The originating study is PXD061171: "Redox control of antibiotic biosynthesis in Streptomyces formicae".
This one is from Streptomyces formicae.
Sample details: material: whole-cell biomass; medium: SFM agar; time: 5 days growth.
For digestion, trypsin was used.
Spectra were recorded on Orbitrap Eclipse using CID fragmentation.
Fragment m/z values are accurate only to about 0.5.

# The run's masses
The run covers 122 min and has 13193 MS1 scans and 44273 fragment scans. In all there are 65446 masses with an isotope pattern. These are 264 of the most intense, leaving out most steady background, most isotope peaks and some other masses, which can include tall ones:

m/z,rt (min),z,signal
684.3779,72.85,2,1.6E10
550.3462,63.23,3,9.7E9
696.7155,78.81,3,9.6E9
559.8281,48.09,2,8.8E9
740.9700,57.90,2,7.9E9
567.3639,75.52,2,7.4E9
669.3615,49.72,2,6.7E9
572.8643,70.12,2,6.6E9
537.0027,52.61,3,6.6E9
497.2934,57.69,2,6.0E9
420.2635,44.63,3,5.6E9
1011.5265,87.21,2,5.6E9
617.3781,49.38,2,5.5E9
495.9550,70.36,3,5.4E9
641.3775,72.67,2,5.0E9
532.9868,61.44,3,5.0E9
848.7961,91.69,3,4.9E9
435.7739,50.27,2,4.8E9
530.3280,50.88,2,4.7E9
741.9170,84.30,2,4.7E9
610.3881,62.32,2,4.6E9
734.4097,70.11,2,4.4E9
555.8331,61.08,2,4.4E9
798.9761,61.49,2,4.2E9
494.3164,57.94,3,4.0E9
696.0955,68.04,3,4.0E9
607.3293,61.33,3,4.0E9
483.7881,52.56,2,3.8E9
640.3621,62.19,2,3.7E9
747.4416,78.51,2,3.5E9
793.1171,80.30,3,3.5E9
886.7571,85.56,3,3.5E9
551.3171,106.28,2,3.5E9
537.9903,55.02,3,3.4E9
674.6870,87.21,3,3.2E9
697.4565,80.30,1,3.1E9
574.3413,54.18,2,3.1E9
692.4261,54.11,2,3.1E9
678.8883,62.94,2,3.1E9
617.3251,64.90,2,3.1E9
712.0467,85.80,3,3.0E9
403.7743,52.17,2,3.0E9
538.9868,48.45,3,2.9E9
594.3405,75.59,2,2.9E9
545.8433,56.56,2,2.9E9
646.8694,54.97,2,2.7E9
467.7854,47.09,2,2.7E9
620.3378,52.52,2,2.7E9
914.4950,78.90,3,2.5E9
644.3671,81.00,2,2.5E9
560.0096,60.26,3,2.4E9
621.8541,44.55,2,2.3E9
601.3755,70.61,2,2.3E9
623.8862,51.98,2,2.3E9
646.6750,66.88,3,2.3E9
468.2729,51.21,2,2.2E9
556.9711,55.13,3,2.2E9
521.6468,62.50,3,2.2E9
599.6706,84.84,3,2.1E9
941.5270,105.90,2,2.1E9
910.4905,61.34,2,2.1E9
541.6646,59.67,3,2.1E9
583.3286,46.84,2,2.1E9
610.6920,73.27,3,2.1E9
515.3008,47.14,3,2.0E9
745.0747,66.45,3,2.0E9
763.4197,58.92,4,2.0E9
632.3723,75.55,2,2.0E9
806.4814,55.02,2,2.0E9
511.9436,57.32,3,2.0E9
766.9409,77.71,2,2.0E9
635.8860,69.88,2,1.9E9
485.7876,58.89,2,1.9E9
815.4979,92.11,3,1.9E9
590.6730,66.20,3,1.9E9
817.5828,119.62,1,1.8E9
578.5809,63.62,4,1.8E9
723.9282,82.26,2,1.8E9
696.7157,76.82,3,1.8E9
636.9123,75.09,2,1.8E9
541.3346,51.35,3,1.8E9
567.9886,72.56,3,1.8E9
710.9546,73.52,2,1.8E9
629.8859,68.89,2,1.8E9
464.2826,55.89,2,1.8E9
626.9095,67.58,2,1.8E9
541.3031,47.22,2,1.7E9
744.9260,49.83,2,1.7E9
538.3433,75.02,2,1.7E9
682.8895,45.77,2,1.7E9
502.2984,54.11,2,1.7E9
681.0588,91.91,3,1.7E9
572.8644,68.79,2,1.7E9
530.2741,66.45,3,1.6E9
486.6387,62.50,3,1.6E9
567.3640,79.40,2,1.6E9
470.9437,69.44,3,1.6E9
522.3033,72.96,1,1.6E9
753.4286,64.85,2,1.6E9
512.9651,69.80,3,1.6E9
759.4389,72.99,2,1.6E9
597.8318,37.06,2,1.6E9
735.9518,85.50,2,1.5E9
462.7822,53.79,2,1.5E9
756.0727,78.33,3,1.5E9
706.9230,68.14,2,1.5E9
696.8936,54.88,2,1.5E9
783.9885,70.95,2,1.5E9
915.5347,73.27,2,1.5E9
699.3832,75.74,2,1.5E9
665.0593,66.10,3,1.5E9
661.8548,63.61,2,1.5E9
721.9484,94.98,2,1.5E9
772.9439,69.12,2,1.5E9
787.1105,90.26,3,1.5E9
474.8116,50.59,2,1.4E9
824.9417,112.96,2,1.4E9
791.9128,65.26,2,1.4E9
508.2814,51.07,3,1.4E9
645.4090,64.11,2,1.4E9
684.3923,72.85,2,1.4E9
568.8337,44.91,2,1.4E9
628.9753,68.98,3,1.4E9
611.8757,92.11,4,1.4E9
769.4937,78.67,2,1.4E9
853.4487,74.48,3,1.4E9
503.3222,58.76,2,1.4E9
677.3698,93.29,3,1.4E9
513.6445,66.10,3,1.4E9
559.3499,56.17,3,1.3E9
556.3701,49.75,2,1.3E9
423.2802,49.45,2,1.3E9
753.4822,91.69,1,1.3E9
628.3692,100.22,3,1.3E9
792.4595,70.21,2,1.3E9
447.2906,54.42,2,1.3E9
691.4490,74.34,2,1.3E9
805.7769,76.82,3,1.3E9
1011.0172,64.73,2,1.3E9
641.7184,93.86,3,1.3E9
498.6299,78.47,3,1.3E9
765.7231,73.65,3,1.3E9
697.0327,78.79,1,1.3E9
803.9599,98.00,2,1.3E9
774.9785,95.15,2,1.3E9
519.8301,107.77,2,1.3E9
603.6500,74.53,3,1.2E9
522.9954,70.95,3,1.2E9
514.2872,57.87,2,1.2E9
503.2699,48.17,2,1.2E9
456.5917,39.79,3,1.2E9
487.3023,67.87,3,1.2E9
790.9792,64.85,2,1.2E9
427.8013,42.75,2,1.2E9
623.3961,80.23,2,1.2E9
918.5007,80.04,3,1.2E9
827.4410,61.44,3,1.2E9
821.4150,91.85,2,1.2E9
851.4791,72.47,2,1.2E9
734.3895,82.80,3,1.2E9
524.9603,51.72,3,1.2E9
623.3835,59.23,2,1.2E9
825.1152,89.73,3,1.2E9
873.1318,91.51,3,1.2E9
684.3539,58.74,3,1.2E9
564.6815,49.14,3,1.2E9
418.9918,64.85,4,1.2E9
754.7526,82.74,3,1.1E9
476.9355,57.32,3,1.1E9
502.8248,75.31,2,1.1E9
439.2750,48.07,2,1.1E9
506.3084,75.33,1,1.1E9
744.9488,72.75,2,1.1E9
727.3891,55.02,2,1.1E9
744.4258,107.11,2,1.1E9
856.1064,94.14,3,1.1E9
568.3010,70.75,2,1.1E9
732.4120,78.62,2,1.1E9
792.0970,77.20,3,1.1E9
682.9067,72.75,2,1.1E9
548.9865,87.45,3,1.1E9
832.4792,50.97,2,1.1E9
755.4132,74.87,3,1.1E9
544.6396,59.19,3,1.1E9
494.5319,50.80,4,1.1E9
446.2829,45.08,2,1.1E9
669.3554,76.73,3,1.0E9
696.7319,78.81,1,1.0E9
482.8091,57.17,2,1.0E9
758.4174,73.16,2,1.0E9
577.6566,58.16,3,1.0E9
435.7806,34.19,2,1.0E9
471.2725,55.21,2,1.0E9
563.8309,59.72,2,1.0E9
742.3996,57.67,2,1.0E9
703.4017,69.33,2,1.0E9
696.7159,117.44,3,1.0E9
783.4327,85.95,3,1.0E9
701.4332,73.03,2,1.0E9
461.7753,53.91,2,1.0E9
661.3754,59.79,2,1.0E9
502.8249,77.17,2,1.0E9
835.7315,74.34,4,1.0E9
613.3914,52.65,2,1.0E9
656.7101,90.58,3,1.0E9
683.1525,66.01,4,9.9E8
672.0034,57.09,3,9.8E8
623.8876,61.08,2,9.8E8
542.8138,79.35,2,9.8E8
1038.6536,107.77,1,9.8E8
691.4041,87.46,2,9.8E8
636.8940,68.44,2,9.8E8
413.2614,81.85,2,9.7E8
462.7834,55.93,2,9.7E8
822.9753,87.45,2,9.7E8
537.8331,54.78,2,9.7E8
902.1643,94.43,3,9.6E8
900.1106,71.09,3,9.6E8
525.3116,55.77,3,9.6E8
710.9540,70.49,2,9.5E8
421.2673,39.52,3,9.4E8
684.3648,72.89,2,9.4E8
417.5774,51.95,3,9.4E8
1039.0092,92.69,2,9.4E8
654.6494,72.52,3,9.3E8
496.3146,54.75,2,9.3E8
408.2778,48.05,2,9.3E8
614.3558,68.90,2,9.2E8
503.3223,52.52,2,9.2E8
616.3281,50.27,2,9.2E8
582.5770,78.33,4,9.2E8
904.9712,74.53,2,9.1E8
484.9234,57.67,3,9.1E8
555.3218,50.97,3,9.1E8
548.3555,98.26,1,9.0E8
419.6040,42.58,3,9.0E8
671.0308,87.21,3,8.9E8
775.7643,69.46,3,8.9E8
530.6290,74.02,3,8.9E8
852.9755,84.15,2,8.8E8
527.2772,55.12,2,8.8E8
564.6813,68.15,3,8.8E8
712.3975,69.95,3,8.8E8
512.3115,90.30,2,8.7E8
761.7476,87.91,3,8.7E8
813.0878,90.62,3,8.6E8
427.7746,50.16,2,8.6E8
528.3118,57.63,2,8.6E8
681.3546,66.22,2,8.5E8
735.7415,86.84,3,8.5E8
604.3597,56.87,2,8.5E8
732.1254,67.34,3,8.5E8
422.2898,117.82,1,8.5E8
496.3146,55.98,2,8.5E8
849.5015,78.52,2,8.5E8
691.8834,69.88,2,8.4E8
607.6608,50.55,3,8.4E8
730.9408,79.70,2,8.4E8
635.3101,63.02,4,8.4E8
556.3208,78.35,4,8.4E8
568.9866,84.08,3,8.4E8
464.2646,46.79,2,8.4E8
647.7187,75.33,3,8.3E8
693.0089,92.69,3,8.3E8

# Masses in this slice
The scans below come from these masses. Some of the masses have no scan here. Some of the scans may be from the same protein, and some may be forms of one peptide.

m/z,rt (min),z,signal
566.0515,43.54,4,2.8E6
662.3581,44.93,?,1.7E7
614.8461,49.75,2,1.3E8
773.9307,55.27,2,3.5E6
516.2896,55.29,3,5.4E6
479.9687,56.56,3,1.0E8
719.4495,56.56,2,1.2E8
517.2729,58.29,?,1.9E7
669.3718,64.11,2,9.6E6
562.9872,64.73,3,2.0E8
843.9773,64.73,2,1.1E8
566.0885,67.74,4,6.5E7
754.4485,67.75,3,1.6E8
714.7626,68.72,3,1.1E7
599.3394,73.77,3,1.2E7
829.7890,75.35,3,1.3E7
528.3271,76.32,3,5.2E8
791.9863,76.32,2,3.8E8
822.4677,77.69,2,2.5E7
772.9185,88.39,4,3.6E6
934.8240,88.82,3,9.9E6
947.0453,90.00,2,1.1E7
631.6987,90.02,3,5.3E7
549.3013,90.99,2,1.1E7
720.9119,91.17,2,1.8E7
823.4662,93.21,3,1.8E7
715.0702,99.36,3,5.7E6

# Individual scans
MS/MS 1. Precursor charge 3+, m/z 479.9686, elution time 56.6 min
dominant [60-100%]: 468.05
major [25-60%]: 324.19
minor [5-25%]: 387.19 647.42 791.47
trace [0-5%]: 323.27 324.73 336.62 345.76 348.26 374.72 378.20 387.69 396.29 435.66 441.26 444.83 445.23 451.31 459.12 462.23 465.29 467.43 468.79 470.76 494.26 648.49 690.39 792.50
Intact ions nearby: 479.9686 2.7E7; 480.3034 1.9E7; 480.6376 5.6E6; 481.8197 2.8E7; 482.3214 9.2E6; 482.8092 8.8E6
Assignment: (+304.21)-ANISTPVK(+304.21)
Confidence in the match: 0.90
Source protein: Putative lipoprotein oligopeptide binding protein (KY5_1458c, A0A291Q4Q0)
Fragment annotation: 451.31: y1 | 647.42: y3 | 324.19: y3^2 | 374.72: y4^2 | 690.39: b4 | 791.47: b5 | 396.29: b5^2 | 444.83: b6^2 | 387.19: b5-18^2 | 648.49: y3 M+1 | 792.50: b5 M+1

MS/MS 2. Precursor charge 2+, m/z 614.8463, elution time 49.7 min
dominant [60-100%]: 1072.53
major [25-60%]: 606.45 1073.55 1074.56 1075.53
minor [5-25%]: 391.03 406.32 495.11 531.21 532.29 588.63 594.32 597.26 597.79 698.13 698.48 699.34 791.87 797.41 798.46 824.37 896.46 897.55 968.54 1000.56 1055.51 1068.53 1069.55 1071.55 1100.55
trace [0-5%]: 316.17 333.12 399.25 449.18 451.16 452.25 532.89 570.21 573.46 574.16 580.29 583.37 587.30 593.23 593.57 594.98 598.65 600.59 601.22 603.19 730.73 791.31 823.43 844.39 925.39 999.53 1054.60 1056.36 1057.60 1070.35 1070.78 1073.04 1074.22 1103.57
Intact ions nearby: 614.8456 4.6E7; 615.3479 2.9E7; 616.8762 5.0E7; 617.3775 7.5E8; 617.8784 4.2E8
Assignment: (+304.21)-TYEVVASR
Confidence in the match: 0.90
Source protein: Uncharacterized protein (J4032_23525, A0ABY3WTC1)
Fragment annotation: 333.12: y3 | 531.21: y5 | 823.43: y7 | 406.32: b1 | 698.48: b3 | 797.41: b4 | 896.46: b5 | 1054.60: b7 | 316.17: y3-17

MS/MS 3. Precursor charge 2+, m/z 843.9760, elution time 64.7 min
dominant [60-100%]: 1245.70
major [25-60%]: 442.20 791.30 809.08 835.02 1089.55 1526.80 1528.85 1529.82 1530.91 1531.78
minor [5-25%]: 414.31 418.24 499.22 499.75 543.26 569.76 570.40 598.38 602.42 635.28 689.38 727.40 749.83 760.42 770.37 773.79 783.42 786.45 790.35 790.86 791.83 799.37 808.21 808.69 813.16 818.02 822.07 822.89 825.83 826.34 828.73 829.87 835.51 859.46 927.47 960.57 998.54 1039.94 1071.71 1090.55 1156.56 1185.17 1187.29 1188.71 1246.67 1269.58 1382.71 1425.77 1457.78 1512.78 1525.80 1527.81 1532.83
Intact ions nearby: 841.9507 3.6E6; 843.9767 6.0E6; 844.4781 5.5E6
Assignment: (+304.21)-HGVETVASALGVSR
Confidence in the match: 0.99
Source protein: Putative DNA-binding protein (KY5_6541, A0A291QIK7)
Fragment annotation: 418.24: y4 | 602.42: y6 | 689.38: y7 | 760.42: y8 | 859.46: y9 | 960.57: y10 | 1089.55: y11 | 1188.71: y12 | 1245.70: y13 | 442.20: b1 | 499.22: b2 | 598.38: b3 | 727.40: b4 | 927.47: b6 | 998.54: b7 | 499.75: b7^2 | 543.26: b8^2 | 1156.56: b9 | 1269.58: b10 | 1425.77: b12 | 1512.78: b13 | 1071.71: y11-18 | 414.31: a1 | 570.40: a3 | 835.02: prec-18^2 | 1090.55: y11 M+1 | 1246.67: y13 M+1

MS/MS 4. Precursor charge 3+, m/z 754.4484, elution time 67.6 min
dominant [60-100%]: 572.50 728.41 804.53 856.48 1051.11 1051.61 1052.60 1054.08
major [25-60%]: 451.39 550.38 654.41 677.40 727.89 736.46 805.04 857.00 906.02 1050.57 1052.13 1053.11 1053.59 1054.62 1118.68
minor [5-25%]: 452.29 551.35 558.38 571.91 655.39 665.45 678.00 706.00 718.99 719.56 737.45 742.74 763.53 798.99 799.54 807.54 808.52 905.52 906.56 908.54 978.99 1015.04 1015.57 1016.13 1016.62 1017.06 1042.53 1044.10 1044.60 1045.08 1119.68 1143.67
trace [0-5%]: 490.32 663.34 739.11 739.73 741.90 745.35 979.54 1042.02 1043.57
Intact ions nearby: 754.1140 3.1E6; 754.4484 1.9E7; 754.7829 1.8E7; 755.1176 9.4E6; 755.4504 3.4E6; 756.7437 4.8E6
Assignment: (+304.21)-FSDGK(+304.21)PLTAADVK(+304.21)
Confidence in the match: 0.99
Source protein: Putative lipoprotein oligopeptide binding protein (KY5_1458c, A0A291Q4Q0)
Fragment annotation: 451.39: y1 | 550.38: y2 | 665.45: y3 | 736.46: y4 | 807.54: y5 | 908.54: y6 | 1118.68: y8 | 804.53: y10^2 | 905.52: y12^2 | 654.41: b3 | 1143.67: b5 | 572.50: b5^2 | 677.40: b7^2 | 728.41: b8^2 | 763.53: b9^2 | 798.99: b10^2 | 856.48: b11^2 | 718.99: b8-18^2 | 551.35: y2 M+1 | 655.39: b3 M+1 | 737.45: y4 M+1 | 808.52: y5 M+1 | 1119.68: y8 M+1

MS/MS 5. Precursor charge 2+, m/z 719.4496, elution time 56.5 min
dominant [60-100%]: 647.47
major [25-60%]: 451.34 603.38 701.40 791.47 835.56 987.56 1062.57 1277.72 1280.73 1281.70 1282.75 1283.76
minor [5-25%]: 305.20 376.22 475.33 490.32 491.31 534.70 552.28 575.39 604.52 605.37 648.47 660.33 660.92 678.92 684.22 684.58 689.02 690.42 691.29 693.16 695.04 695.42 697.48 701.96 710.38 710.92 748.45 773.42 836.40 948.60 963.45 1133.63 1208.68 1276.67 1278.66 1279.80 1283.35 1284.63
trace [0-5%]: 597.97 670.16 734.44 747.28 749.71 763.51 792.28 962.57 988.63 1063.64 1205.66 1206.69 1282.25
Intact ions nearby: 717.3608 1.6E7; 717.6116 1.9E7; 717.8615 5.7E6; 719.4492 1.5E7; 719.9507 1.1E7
Same neutral mass as scan 1, at another charge and at about the same time. The peaks in common include scan 1's b4, b5, y1 and y3.
Assignment: (+304.21)-ANISTPVK(+304.21)
Confidence in the match: 0.99
Source protein: Putative lipoprotein oligopeptide binding protein (KY5_1458c, A0A291Q4Q0)
Fragment annotation: 451.34: y1 | 647.47: y3 | 748.45: y4 | 835.56: y5 | 948.60: y6 | 1062.57: y7 | 376.22: b1 | 490.32: b2 | 603.38: b3 | 690.42: b4 | 791.47: b5 | 987.56: b7 | 773.42: b5-18 | 575.39: a3 | 763.51: a5 | 710.38: prec-18^2 | 604.52: b3 M+1 | 648.47: y3 M+1 | 691.29: b4 M+1 | 792.28: b5 M+1 | 836.40: y5 M+1 | 988.63: b7 M+1 | 1063.64: y7 M+1

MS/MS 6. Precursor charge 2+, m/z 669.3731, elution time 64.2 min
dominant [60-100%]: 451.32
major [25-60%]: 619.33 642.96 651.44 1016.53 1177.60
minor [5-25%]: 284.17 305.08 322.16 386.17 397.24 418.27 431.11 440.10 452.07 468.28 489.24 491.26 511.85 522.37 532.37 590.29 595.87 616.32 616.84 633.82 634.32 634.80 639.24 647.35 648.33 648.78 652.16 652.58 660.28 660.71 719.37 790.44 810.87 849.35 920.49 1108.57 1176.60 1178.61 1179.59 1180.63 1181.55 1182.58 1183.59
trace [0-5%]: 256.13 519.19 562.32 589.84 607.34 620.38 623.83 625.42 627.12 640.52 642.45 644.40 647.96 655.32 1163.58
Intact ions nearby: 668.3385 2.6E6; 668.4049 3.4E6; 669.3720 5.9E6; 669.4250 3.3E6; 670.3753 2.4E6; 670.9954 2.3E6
Assignment: (+304.21)-LATEAPEFR
Confidence in the match: 0.99
Source protein: NACHT N-terminal Helical domain-containing protein (KY5_0280, A0A291Q1D3)
Fragment annotation: 322.16: y2 | 451.32: y3 | 619.33: y5 | 849.35: y7 | 920.49: y8 | 418.27: b1 | 489.24: b2 | 590.29: b3 | 719.37: b4 | 790.44: b5 | 1016.53: b7 | 1163.58: b8 | 305.08: y2-17 | 562.32: a3 | 660.28: prec-18^2 | 620.38: y5 M+1

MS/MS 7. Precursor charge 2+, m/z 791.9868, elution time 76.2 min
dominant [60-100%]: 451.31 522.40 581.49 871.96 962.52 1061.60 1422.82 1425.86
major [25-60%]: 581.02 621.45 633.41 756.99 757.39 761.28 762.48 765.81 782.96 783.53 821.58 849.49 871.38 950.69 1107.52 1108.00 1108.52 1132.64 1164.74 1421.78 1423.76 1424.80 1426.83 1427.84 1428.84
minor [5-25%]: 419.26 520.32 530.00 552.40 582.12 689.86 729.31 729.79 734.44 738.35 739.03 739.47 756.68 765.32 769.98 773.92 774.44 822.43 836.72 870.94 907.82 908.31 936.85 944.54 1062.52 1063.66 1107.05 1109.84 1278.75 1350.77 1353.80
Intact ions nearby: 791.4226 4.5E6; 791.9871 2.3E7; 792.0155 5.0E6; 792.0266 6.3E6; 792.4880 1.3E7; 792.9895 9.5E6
Assignment: (+304.21)-NTLESLVAK(+304.21)
Confidence in the match: 0.99
Source protein: Regulatory protein (KY5_0675, A0A291Q2E2)
Fragment annotation: 451.31: y1 | 522.40: y2 | 621.45: y3 | 734.44: y4 | 821.58: y5 | 950.69: y6 | 1063.66: y7 | 1164.74: y8 | 419.26: b1 | 520.32: b2 | 633.41: b3 | 762.48: b4 | 849.49: b5 | 962.52: b6 | 1061.60: b7 | 1132.64: b8 | 944.54: b6-18 | 782.96: prec-18^2 | 822.43: y5 M+1 | 1062.52: b7 M+1

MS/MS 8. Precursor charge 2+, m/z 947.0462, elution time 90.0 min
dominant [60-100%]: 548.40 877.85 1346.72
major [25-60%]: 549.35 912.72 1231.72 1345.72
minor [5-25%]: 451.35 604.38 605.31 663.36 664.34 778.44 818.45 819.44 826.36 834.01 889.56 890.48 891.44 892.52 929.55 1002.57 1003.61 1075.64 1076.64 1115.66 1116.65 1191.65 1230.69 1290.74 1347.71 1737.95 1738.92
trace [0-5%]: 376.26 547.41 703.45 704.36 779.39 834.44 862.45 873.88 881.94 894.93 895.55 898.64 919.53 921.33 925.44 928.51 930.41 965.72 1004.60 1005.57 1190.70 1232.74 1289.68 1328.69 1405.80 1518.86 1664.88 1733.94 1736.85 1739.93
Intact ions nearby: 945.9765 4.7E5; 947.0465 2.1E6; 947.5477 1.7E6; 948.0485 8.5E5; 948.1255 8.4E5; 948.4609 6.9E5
Assignment: (+304.21)-ALDVDALLDDPK(+304.21)
Confidence in the match: 0.99
Source protein: Arsenical pump-driving ATPase (KY5_4332c, A0A291QC27)
Fragment annotation: 451.35: y1 | 548.40: y2 | 663.36: y3 | 778.44: y4 | 891.44: y5 | 1075.64: y7 | 1190.70: y8 | 1289.68: y9 | 376.26: b1 | 604.38: b3 | 703.45: b4 | 818.45: b5 | 889.56: b6 | 1002.57: b7 | 1115.66: b8 | 1230.69: b9 | 1345.72: b10 | 1328.69: b10-17 | 549.35: y2 M+1

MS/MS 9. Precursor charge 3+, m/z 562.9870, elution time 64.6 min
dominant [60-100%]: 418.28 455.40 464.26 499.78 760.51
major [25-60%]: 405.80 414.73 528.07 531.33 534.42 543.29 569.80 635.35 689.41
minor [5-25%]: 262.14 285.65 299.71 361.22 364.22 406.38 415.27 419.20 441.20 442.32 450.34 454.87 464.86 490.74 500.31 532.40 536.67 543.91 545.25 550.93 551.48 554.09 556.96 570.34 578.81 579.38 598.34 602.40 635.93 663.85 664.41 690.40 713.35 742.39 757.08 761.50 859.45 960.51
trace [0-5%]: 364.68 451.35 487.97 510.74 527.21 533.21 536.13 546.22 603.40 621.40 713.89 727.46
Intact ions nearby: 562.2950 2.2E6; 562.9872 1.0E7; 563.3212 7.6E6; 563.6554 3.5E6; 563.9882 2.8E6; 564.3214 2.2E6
The same neutral mass as scan 3, at another charge and at about the same time. Recurring here: scan 3's b7^2, b8^2, y4, y6, y7, y8, y9 and y10.
Assignment: (+304.21)-HGVETVASALGVSR
Confidence in the match: 0.99
Source protein: Putative DNA-binding protein (KY5_6541, A0A291QIK7)
Fragment annotation: 262.14: y2 | 361.22: y3 | 418.28: y4 | 531.33: y5 | 602.40: y6 | 689.41: y7 | 760.51: y8 | 859.45: y9 | 960.51: y10 | 545.25: y11^2 | 598.34: b3 | 299.71: b3^2 | 727.46: b4 | 364.22: b4^2 | 414.73: b5^2 | 464.26: b6^2 | 499.78: b7^2 | 543.29: b8^2 | 578.81: b9^2 | 635.35: b10^2 | 663.85: b11^2 | 713.35: b12^2 | 757.08: b13^2 | 534.42: b8-18^2 | 569.80: b9-18^2 | 419.20: y4 M+1 | 532.40: y5 M+1 | 603.40: y6 M+1 | 690.40: y7 M+1 | 761.50: y8 M+1

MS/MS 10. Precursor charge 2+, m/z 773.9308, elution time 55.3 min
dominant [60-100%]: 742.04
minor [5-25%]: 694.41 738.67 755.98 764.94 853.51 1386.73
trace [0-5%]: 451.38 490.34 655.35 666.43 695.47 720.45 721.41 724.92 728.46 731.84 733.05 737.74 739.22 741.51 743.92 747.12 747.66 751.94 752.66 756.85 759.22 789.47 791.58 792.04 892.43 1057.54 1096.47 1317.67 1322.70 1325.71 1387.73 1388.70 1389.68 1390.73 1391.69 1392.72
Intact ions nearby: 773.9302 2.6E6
Assignment: (+304.21)-GGAGFPTGM(+15.99)K(+304.21)
Confidence in the match: 0.99
Source protein: NADH-quinone oxidoreductase subunit F (KY5_4712, A0A291QD61)
Fragment annotation: 655.35: y3 | 853.51: y5 | 694.41: b5 | 666.43: a5 | 764.94: prec-18^2 | 695.47: b5 M+1

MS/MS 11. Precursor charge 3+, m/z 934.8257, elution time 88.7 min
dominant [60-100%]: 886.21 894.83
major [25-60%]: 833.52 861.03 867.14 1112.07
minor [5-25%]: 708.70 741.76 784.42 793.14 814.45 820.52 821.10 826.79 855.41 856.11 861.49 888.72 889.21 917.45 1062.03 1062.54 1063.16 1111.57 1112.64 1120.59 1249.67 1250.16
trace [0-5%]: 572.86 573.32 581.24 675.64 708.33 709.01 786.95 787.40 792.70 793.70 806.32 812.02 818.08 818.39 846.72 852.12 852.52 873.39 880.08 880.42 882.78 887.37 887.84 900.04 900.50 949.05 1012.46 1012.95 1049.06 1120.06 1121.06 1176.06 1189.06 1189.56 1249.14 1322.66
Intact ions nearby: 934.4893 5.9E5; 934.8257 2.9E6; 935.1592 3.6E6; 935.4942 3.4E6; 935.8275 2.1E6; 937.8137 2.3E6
Assignment: not identified

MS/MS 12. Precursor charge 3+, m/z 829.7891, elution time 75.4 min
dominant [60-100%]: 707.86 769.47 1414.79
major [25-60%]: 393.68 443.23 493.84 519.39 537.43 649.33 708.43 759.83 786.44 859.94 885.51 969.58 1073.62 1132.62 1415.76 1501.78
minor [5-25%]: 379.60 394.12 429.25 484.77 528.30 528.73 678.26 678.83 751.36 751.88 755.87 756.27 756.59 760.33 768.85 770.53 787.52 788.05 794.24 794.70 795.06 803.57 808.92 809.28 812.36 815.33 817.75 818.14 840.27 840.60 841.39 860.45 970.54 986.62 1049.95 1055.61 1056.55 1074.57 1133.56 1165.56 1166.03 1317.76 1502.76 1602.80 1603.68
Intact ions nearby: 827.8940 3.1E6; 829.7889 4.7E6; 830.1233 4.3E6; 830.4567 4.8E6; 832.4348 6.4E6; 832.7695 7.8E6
Assignment: (+304.21)-SLSGHVTSPGQYEAPLGITLR
Confidence in the match: 0.99
Source protein: NADH-quinone oxidoreductase subunit F (KY5_4712, A0A291QD61)
Fragment annotation: 769.47: y7 | 840.60: y8 | 969.58: y9 | 1132.62: y10 | 1317.76: y12 | 1414.79: y13 | 707.86: y13^2 | 1501.78: y14 | 1602.80: y15 | 649.33: b4 | 786.44: b5 | 393.68: b5^2 | 885.51: b6 | 443.23: b6^2 | 986.62: b7 | 493.84: b7^2 | 1073.62: b8 | 537.43: b8^2 | 678.26: b11^2 | 759.83: b12^2 | 859.94: b14^2 | 1049.95: b18^2 | 1055.61: b8-18 | 770.53: y7 M+1 | 787.52: b5 M+1 | 970.54: y9 M+1 | 1056.55: b8-18 M+1 | 1074.57: b8 M+1 | 1133.56: y10 M+1 | 1415.76: y13 M+1 | 1502.76: y14 M+1 | 1603.68: y15 M+1

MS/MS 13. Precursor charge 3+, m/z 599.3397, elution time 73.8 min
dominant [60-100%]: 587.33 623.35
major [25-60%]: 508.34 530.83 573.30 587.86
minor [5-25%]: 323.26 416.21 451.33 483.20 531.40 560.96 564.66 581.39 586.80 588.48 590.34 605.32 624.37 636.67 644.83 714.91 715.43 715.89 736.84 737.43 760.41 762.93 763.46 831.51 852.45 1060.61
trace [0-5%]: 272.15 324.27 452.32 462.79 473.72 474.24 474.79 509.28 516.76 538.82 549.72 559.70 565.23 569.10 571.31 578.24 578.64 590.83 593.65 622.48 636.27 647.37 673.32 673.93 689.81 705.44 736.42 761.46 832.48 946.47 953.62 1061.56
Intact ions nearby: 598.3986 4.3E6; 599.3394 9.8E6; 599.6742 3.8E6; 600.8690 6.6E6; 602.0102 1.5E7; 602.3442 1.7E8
Assignment: (+304.21)-LNDIADNIN(+0.98)GK(+304.21)
Confidence in the match: 0.99
Source protein: NADH-quinone oxidoreductase subunit F (KY5_4712, A0A291QD61)
Fragment annotation: 451.33: y1 | 508.34: y2 | 623.35: y3 | 736.42: y4 | 689.81: y10^2 | 647.37: b3 | 760.41: b4 | 831.51: b5 | 416.21: b5^2 | 946.47: b6 | 473.72: b6^2 | 1060.61: b7 | 530.83: b7^2 | 587.33: b8^2 | 644.83: b9^2 | 673.32: b10^2 | 605.32: y3-18 | 452.32: y1 M+1 | 509.28: y2 M+1 | 624.37: y3 M+1 | 761.46: b4 M+1 | 832.48: b5 M+1 | 1061.56: b7 M+1

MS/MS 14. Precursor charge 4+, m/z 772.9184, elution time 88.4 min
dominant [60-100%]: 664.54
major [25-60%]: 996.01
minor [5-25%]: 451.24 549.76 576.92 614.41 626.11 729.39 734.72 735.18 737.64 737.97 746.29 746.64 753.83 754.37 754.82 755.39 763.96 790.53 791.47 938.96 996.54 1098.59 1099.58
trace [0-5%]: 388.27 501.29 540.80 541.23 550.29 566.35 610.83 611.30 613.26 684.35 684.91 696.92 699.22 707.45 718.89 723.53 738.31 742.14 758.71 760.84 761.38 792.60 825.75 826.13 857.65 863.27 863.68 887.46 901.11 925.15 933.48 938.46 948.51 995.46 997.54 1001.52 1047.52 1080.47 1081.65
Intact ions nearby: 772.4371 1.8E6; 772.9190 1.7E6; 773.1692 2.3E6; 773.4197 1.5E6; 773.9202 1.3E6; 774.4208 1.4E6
Assignment: (+304.21)-LARPDRPDAVYGLFDPNGTDLLAAAR
Confidence in the match: 0.99
Source protein: LacI family DNA-binding transcriptional regulator (J4032_36325, A0ABY3WU63)
Fragment annotation: 388.27: y4 | 614.41: y6 | 729.39: y7 | 887.46: y9 | 1001.52: y10 | 1098.59: y11 | 549.76: y11^2 | 996.01: b15^2 | 664.54: b15^3 | 1099.58: y11 M+1

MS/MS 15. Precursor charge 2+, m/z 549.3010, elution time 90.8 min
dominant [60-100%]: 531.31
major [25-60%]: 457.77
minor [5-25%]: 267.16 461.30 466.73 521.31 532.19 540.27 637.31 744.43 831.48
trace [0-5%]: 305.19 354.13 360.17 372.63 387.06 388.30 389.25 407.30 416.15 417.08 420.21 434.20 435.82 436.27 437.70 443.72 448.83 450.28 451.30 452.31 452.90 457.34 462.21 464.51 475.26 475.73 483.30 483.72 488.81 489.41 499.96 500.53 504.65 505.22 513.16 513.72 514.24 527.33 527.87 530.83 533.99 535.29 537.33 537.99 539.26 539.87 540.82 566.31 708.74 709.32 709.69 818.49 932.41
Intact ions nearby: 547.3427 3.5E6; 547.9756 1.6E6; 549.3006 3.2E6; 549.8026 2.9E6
Assignment: (+304.21)-GVPWSTF
Confidence in the match: 0.98
Source protein: Putative lipoprotein oligopeptide binding protein (KY5_1458c, A0A291Q4Q0)
Fragment annotation: 267.16: y2 | 354.13: y3 | 637.31: y5 | 461.30: b2 | 744.43: b4 | 831.48: b5 | 932.41: b6 | 462.21: b2 M+1

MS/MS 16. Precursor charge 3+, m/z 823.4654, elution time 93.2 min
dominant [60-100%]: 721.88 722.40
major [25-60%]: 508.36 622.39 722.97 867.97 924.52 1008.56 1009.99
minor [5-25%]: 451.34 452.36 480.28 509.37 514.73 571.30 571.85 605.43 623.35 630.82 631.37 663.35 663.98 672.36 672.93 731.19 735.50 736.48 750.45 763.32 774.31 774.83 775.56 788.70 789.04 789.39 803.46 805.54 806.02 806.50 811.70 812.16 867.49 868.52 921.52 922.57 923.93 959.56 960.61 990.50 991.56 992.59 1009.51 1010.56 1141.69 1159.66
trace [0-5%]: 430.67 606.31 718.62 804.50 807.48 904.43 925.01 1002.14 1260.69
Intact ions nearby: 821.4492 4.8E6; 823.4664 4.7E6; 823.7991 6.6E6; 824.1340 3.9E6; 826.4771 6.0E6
Assignment: (+304.21)-DVAAAAGVSITTVSDALNGK(+304.21)
Confidence in the match: 0.99
Source protein: LacI family DNA-binding transcriptional regulator (J4032_36325, A0ABY3WU63)
Fragment annotation: 451.34: y1 | 508.36: y2 | 622.39: y3 | 735.50: y4 | 806.50: y5 | 921.52: y6 | 1008.56: y7 | 803.46: b6 | 959.56: b8 | 1159.66: b10 | 1260.69: b11 | 630.82: b11^2 | 731.19: b13^2 | 867.97: b16^2 | 923.93: b17^2 | 990.50: y7-18 | 991.56: y7-17 | 1141.69: b10-18 | 571.30: b10-18^2 | 672.36: b12-18^2 | 722.40: b13-18^2 | 509.37: y2 M+1 | 623.35: y3 M+1 | 736.48: y4 M+1 | 804.50: b6 M+1 | 807.48: y5 M+1 | 922.57: y6 M+1 | 960.61: b8 M+1 | 992.59: y7-17 M+1

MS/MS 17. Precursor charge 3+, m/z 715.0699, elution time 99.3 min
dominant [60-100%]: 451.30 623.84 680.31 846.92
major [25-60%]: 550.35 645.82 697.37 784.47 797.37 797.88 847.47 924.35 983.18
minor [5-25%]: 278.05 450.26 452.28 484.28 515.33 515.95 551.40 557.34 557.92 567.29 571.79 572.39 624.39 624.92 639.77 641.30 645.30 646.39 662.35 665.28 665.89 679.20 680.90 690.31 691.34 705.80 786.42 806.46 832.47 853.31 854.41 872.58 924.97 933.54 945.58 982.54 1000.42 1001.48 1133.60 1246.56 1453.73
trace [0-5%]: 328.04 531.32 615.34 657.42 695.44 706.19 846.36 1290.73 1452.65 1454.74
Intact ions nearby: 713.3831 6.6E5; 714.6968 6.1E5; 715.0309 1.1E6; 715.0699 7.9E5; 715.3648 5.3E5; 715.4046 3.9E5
Assignment: (+304.21)-ALAMDPDDLIAYVK(+304.21)
Confidence in the match: 0.90
Source protein: NADH-quinone oxidoreductase subunit F (KY5_4712, A0A291QD61)
Fragment annotation: 451.30: y1 | 550.35: y2 | 784.47: y4 | 1452.65: y10 | 806.46: b5 | 1133.60: b8 | 567.29: b8^2 | 1246.56: b9 | 623.84: b9^2 | 680.31: b10^2 | 797.37: b12^2 | 846.92: b13^2 | 695.44: y3-18 | 1000.42: b7-18 | 452.28: y1 M+1 | 551.40: y2 M+1

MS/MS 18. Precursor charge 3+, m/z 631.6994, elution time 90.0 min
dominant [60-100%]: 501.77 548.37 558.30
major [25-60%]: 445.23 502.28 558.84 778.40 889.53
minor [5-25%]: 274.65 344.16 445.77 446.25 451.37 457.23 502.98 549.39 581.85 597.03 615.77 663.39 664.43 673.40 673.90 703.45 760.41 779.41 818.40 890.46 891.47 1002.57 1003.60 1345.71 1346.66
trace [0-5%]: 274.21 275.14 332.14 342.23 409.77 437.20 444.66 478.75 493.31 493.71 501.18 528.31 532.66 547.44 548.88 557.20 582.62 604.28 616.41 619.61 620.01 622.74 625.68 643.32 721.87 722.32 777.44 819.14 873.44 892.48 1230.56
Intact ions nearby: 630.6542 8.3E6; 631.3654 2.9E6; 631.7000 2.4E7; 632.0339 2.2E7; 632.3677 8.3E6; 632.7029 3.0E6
Same neutral mass as scan 8, in a different charge state and at about the same time. Recurring here: that scan's b6, b7, b10, y1, y2, y3, y4 and y5.
Assignment: (+304.21)-ALDVDALLDDPK(+304.21)
Confidence in the match: 0.99
Source protein: Arsenical pump-driving ATPase (KY5_4332c, A0A291QC27)
Fragment annotation: 451.37: y1 | 548.37: y2 | 274.65: y2^2 | 663.39: y3 | 332.14: y3^2 | 778.40: y4 | 891.47: y5 | 604.28: b3 | 703.45: b4 | 818.40: b5 | 889.53: b6 | 445.23: b6^2 | 1002.57: b7 | 501.77: b7^2 | 558.30: b8^2 | 615.77: b9^2 | 1345.71: b10 | 673.40: b10^2 | 721.87: b11^2 | 760.41: y4-18 | 873.44: y5-18 | 779.41: y4 M+1 | 890.46: b6 M+1 | 892.48: y5 M+1 | 1003.60: b7 M+1 | 1346.66: b10 M+1

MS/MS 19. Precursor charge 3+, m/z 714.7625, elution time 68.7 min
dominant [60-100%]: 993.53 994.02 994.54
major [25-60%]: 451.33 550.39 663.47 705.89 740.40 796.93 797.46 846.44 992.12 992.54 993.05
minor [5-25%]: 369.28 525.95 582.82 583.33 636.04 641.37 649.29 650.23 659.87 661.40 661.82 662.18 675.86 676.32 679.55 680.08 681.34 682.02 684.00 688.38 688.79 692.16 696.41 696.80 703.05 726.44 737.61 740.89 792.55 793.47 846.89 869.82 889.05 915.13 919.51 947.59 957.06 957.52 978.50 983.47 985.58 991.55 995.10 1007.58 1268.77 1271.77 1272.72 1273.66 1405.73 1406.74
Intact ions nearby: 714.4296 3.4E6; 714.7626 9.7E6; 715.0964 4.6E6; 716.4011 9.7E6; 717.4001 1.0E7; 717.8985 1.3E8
Assignment: (+304.21)-K(+304.21)PSENWEIVK(+304.21)
Confidence in the match: 0.99
Source protein: Riboflavin synthase (KY5_1193c, A0A291Q3A3)
Fragment annotation: 451.33: y1 | 550.39: y2 | 663.47: y3 | 792.55: y4 | 978.50: y5 | 1405.73: y9 | 737.61: b1 | 369.28: b1^2 | 525.95: b4^2 | 582.82: b5^2 | 675.86: b6^2 | 740.40: b7^2 | 796.93: b8^2 | 846.44: b9^2 | 793.47: y4 M+1 | 1406.74: y9 M+1

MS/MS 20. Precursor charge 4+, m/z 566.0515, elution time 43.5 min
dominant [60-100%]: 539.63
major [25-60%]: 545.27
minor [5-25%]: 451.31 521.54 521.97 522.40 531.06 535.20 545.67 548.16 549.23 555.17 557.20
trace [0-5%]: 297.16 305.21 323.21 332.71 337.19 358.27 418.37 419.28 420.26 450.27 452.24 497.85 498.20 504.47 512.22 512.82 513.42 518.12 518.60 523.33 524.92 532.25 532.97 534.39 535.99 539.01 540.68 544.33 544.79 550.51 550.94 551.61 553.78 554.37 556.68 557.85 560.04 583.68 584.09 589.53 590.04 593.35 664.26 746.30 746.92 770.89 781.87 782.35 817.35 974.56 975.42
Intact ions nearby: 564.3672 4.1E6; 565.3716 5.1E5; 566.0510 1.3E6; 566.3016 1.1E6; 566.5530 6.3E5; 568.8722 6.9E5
Assignment: unassigned

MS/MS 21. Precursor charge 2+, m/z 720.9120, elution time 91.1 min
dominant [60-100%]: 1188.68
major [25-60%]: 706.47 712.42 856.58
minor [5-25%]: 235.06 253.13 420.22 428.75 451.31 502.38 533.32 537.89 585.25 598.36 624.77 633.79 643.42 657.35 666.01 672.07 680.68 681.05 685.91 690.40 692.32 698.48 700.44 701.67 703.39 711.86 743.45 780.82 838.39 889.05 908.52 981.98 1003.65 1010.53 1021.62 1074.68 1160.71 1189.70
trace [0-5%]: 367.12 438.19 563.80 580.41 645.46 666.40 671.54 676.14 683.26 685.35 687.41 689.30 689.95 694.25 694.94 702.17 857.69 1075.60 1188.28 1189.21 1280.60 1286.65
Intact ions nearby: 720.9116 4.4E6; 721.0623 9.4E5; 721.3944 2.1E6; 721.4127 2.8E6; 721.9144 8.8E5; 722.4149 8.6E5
Assignment: (+304.21)-DIPLLFANPH
Confidence in the match: 0.99
Source protein: NADH-quinone oxidoreductase subunit F (KY5_4712, A0A291QD61)
Fragment annotation: 253.13: y2 | 367.12: y3 | 438.19: y4 | 585.25: y5 | 698.48: y6 | 908.52: y8 | 1021.62: y9 | 420.22: b1 | 533.32: b2 | 743.45: b4 | 856.58: b5 | 1003.65: b6 | 1074.68: b7 | 1188.68: b8 | 235.06: y2-18 | 1160.71: a8 | 711.86: prec-18^2 | 857.69: b5 M+1 | 1075.60: b7 M+1

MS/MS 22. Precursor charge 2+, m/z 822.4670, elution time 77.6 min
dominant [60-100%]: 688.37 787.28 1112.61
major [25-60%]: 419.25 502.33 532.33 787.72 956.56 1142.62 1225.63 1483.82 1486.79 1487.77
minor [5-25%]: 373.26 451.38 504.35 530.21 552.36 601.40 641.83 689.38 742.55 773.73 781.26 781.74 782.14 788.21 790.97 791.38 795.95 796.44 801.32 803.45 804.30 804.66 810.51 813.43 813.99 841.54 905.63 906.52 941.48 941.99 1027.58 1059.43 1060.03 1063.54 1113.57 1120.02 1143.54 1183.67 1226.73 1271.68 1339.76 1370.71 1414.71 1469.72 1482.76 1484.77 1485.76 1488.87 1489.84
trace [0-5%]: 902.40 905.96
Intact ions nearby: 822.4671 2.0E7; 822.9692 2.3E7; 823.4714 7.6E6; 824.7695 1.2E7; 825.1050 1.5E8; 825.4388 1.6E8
Assignment: (+304.21)-NLPLVDADEVVR
Confidence in the match: 0.99
Source protein: Putative membrane protein (KY5_1313, A0A291Q3M7)
Fragment annotation: 373.26: y3 | 502.33: y4 | 688.37: y6 | 803.45: y7 | 902.40: y8 | 1112.61: y10 | 1225.63: y11 | 419.25: b1 | 532.33: b2 | 742.55: b4 | 841.54: b5 | 956.56: b6 | 1027.58: b7 | 1142.62: b8 | 1271.68: b9 | 1370.71: b10 | 1469.72: b11 | 504.35: a2 | 601.40: a3 | 689.38: y6 M+1 | 804.30: y7 M+1 | 1113.57: y10 M+1 | 1143.54: b8 M+1 | 1226.73: y11 M+1

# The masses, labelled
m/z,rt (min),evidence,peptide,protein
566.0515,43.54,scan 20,unknown,-
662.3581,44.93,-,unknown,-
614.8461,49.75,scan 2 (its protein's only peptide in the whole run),(+304.21)-TYEVVASR,Uncharacterized protein (A0ABY3WTC1) (rests on one peptide)
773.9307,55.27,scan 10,(+304.21)-GGAGFPTGM(+15.99)K(+304.21),NADH-quinone oxidoreductase subunit F (A0A291QD61)
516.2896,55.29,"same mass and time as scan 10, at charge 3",(+304.21)-GGAGFPTGM(+15.99)K(+304.21),NADH-quinone oxidoreductase subunit F (A0A291QD61)
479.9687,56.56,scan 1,(+304.21)-ANISTPVK(+304.21),Putative lipoprotein oligopeptide binding protein (A0A291Q4Q0)
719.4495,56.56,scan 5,(+304.21)-ANISTPVK(+304.21),Putative lipoprotein oligopeptide binding protein (A0A291Q4Q0)
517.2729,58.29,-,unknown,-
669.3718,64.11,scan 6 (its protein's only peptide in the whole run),(+304.21)-LATEAPEFR,NACHT N-terminal Helical domain-containing protein (A0A291Q1D3) (rests on one peptide)
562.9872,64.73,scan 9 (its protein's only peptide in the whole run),(+304.21)-HGVETVASALGVSR,Putative DNA-binding protein (A0A291QIK7) (rests on one peptide)
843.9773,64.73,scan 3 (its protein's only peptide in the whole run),(+304.21)-HGVETVASALGVSR,Putative DNA-binding protein (A0A291QIK7) (rests on one peptide)
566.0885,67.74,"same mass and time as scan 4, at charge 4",(+304.21)-FSDGK(+304.21)PLTAADVK(+304.21),Putative lipoprotein oligopeptide binding protein (A0A291Q4Q0)
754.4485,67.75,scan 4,(+304.21)-FSDGK(+304.21)PLTAADVK(+304.21),Putative lipoprotein oligopeptide binding protein (A0A291Q4Q0)
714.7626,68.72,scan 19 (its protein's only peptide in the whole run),(+304.21)-K(+304.21)PSENWEIVK(+304.21),Riboflavin synthase (A0A291Q3A3) (rests on one peptide)
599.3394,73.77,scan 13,(+304.21)-LNDIADNIN(+0.98)GK(+304.21),NADH-quinone oxidoreductase subunit F (A0A291QD61)
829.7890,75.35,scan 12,(+304.21)-SLSGHVTSPGQYEAPLGITLR,NADH-quinone oxidoreductase subunit F (A0A291QD61)
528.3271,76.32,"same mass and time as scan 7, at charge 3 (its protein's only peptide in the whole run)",(+304.21)-NTLESLVAK(+304.21),Regulatory protein (A0A291Q2E2) (rests on one peptide)
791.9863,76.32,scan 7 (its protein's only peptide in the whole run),(+304.21)-NTLESLVAK(+304.21),Regulatory protein (A0A291Q2E2) (rests on one peptide)
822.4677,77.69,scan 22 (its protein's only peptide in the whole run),(+304.21)-NLPLVDADEVVR,Putative membrane protein (A0A291Q3M7) (rests on one peptide)
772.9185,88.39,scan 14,(+304.21)-LARPDRPDAVYGLFDPNGTDLLAAAR,LacI family DNA-binding transcriptional regulator (A0ABY3WU63)
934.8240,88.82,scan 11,unknown,-
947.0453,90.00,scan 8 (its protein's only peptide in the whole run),(+304.21)-ALDVDALLDDPK(+304.21),Arsenical pump-driving ATPase (A0A291QC27) (rests on one peptide)
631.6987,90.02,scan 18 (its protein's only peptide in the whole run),(+304.21)-ALDVDALLDDPK(+304.21),Arsenical pump-driving ATPase (A0A291QC27) (rests on one peptide)
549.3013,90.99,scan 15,(+304.21)-GVPWSTF,Putative lipoprotein oligopeptide binding protein (A0A291Q4Q0)
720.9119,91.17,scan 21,(+304.21)-DIPLLFANPH,NADH-quinone oxidoreductase subunit F (A0A291QD61)
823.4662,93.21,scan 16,(+304.21)-DVAAAAGVSITTVSDALNGK(+304.21),LacI family DNA-binding transcriptional regulator (A0ABY3WU63)
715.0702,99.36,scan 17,(+304.21)-ALAMDPDDLIAYVK(+304.21),NADH-quinone oxidoreductase subunit F (A0A291QD61)

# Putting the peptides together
- Scans 1, 4, 5 and 15: 3 peptides of Putative lipoprotein oligopeptide binding protein (KY5_1458c, A0A291Q4Q0). These scans cover residues 111-123, 365-372 and 409-415 of its 535 residues.
- Scans 10, 12, 13, 17 and 21: 5 peptides of NADH-quinone oxidoreductase subunit F (KY5_4712, A0A291QD61). These scans cover residues 48-61, 69-78, 106-115, 256-276 and 388-398 of its 453 residues.
- Scans 14 and 16: 2 peptides of LacI family DNA-binding transcriptional regulator (J4032_36325, A0ABY3WU63). These scans cover residues 28-47 and 254-279 of its 370 residues.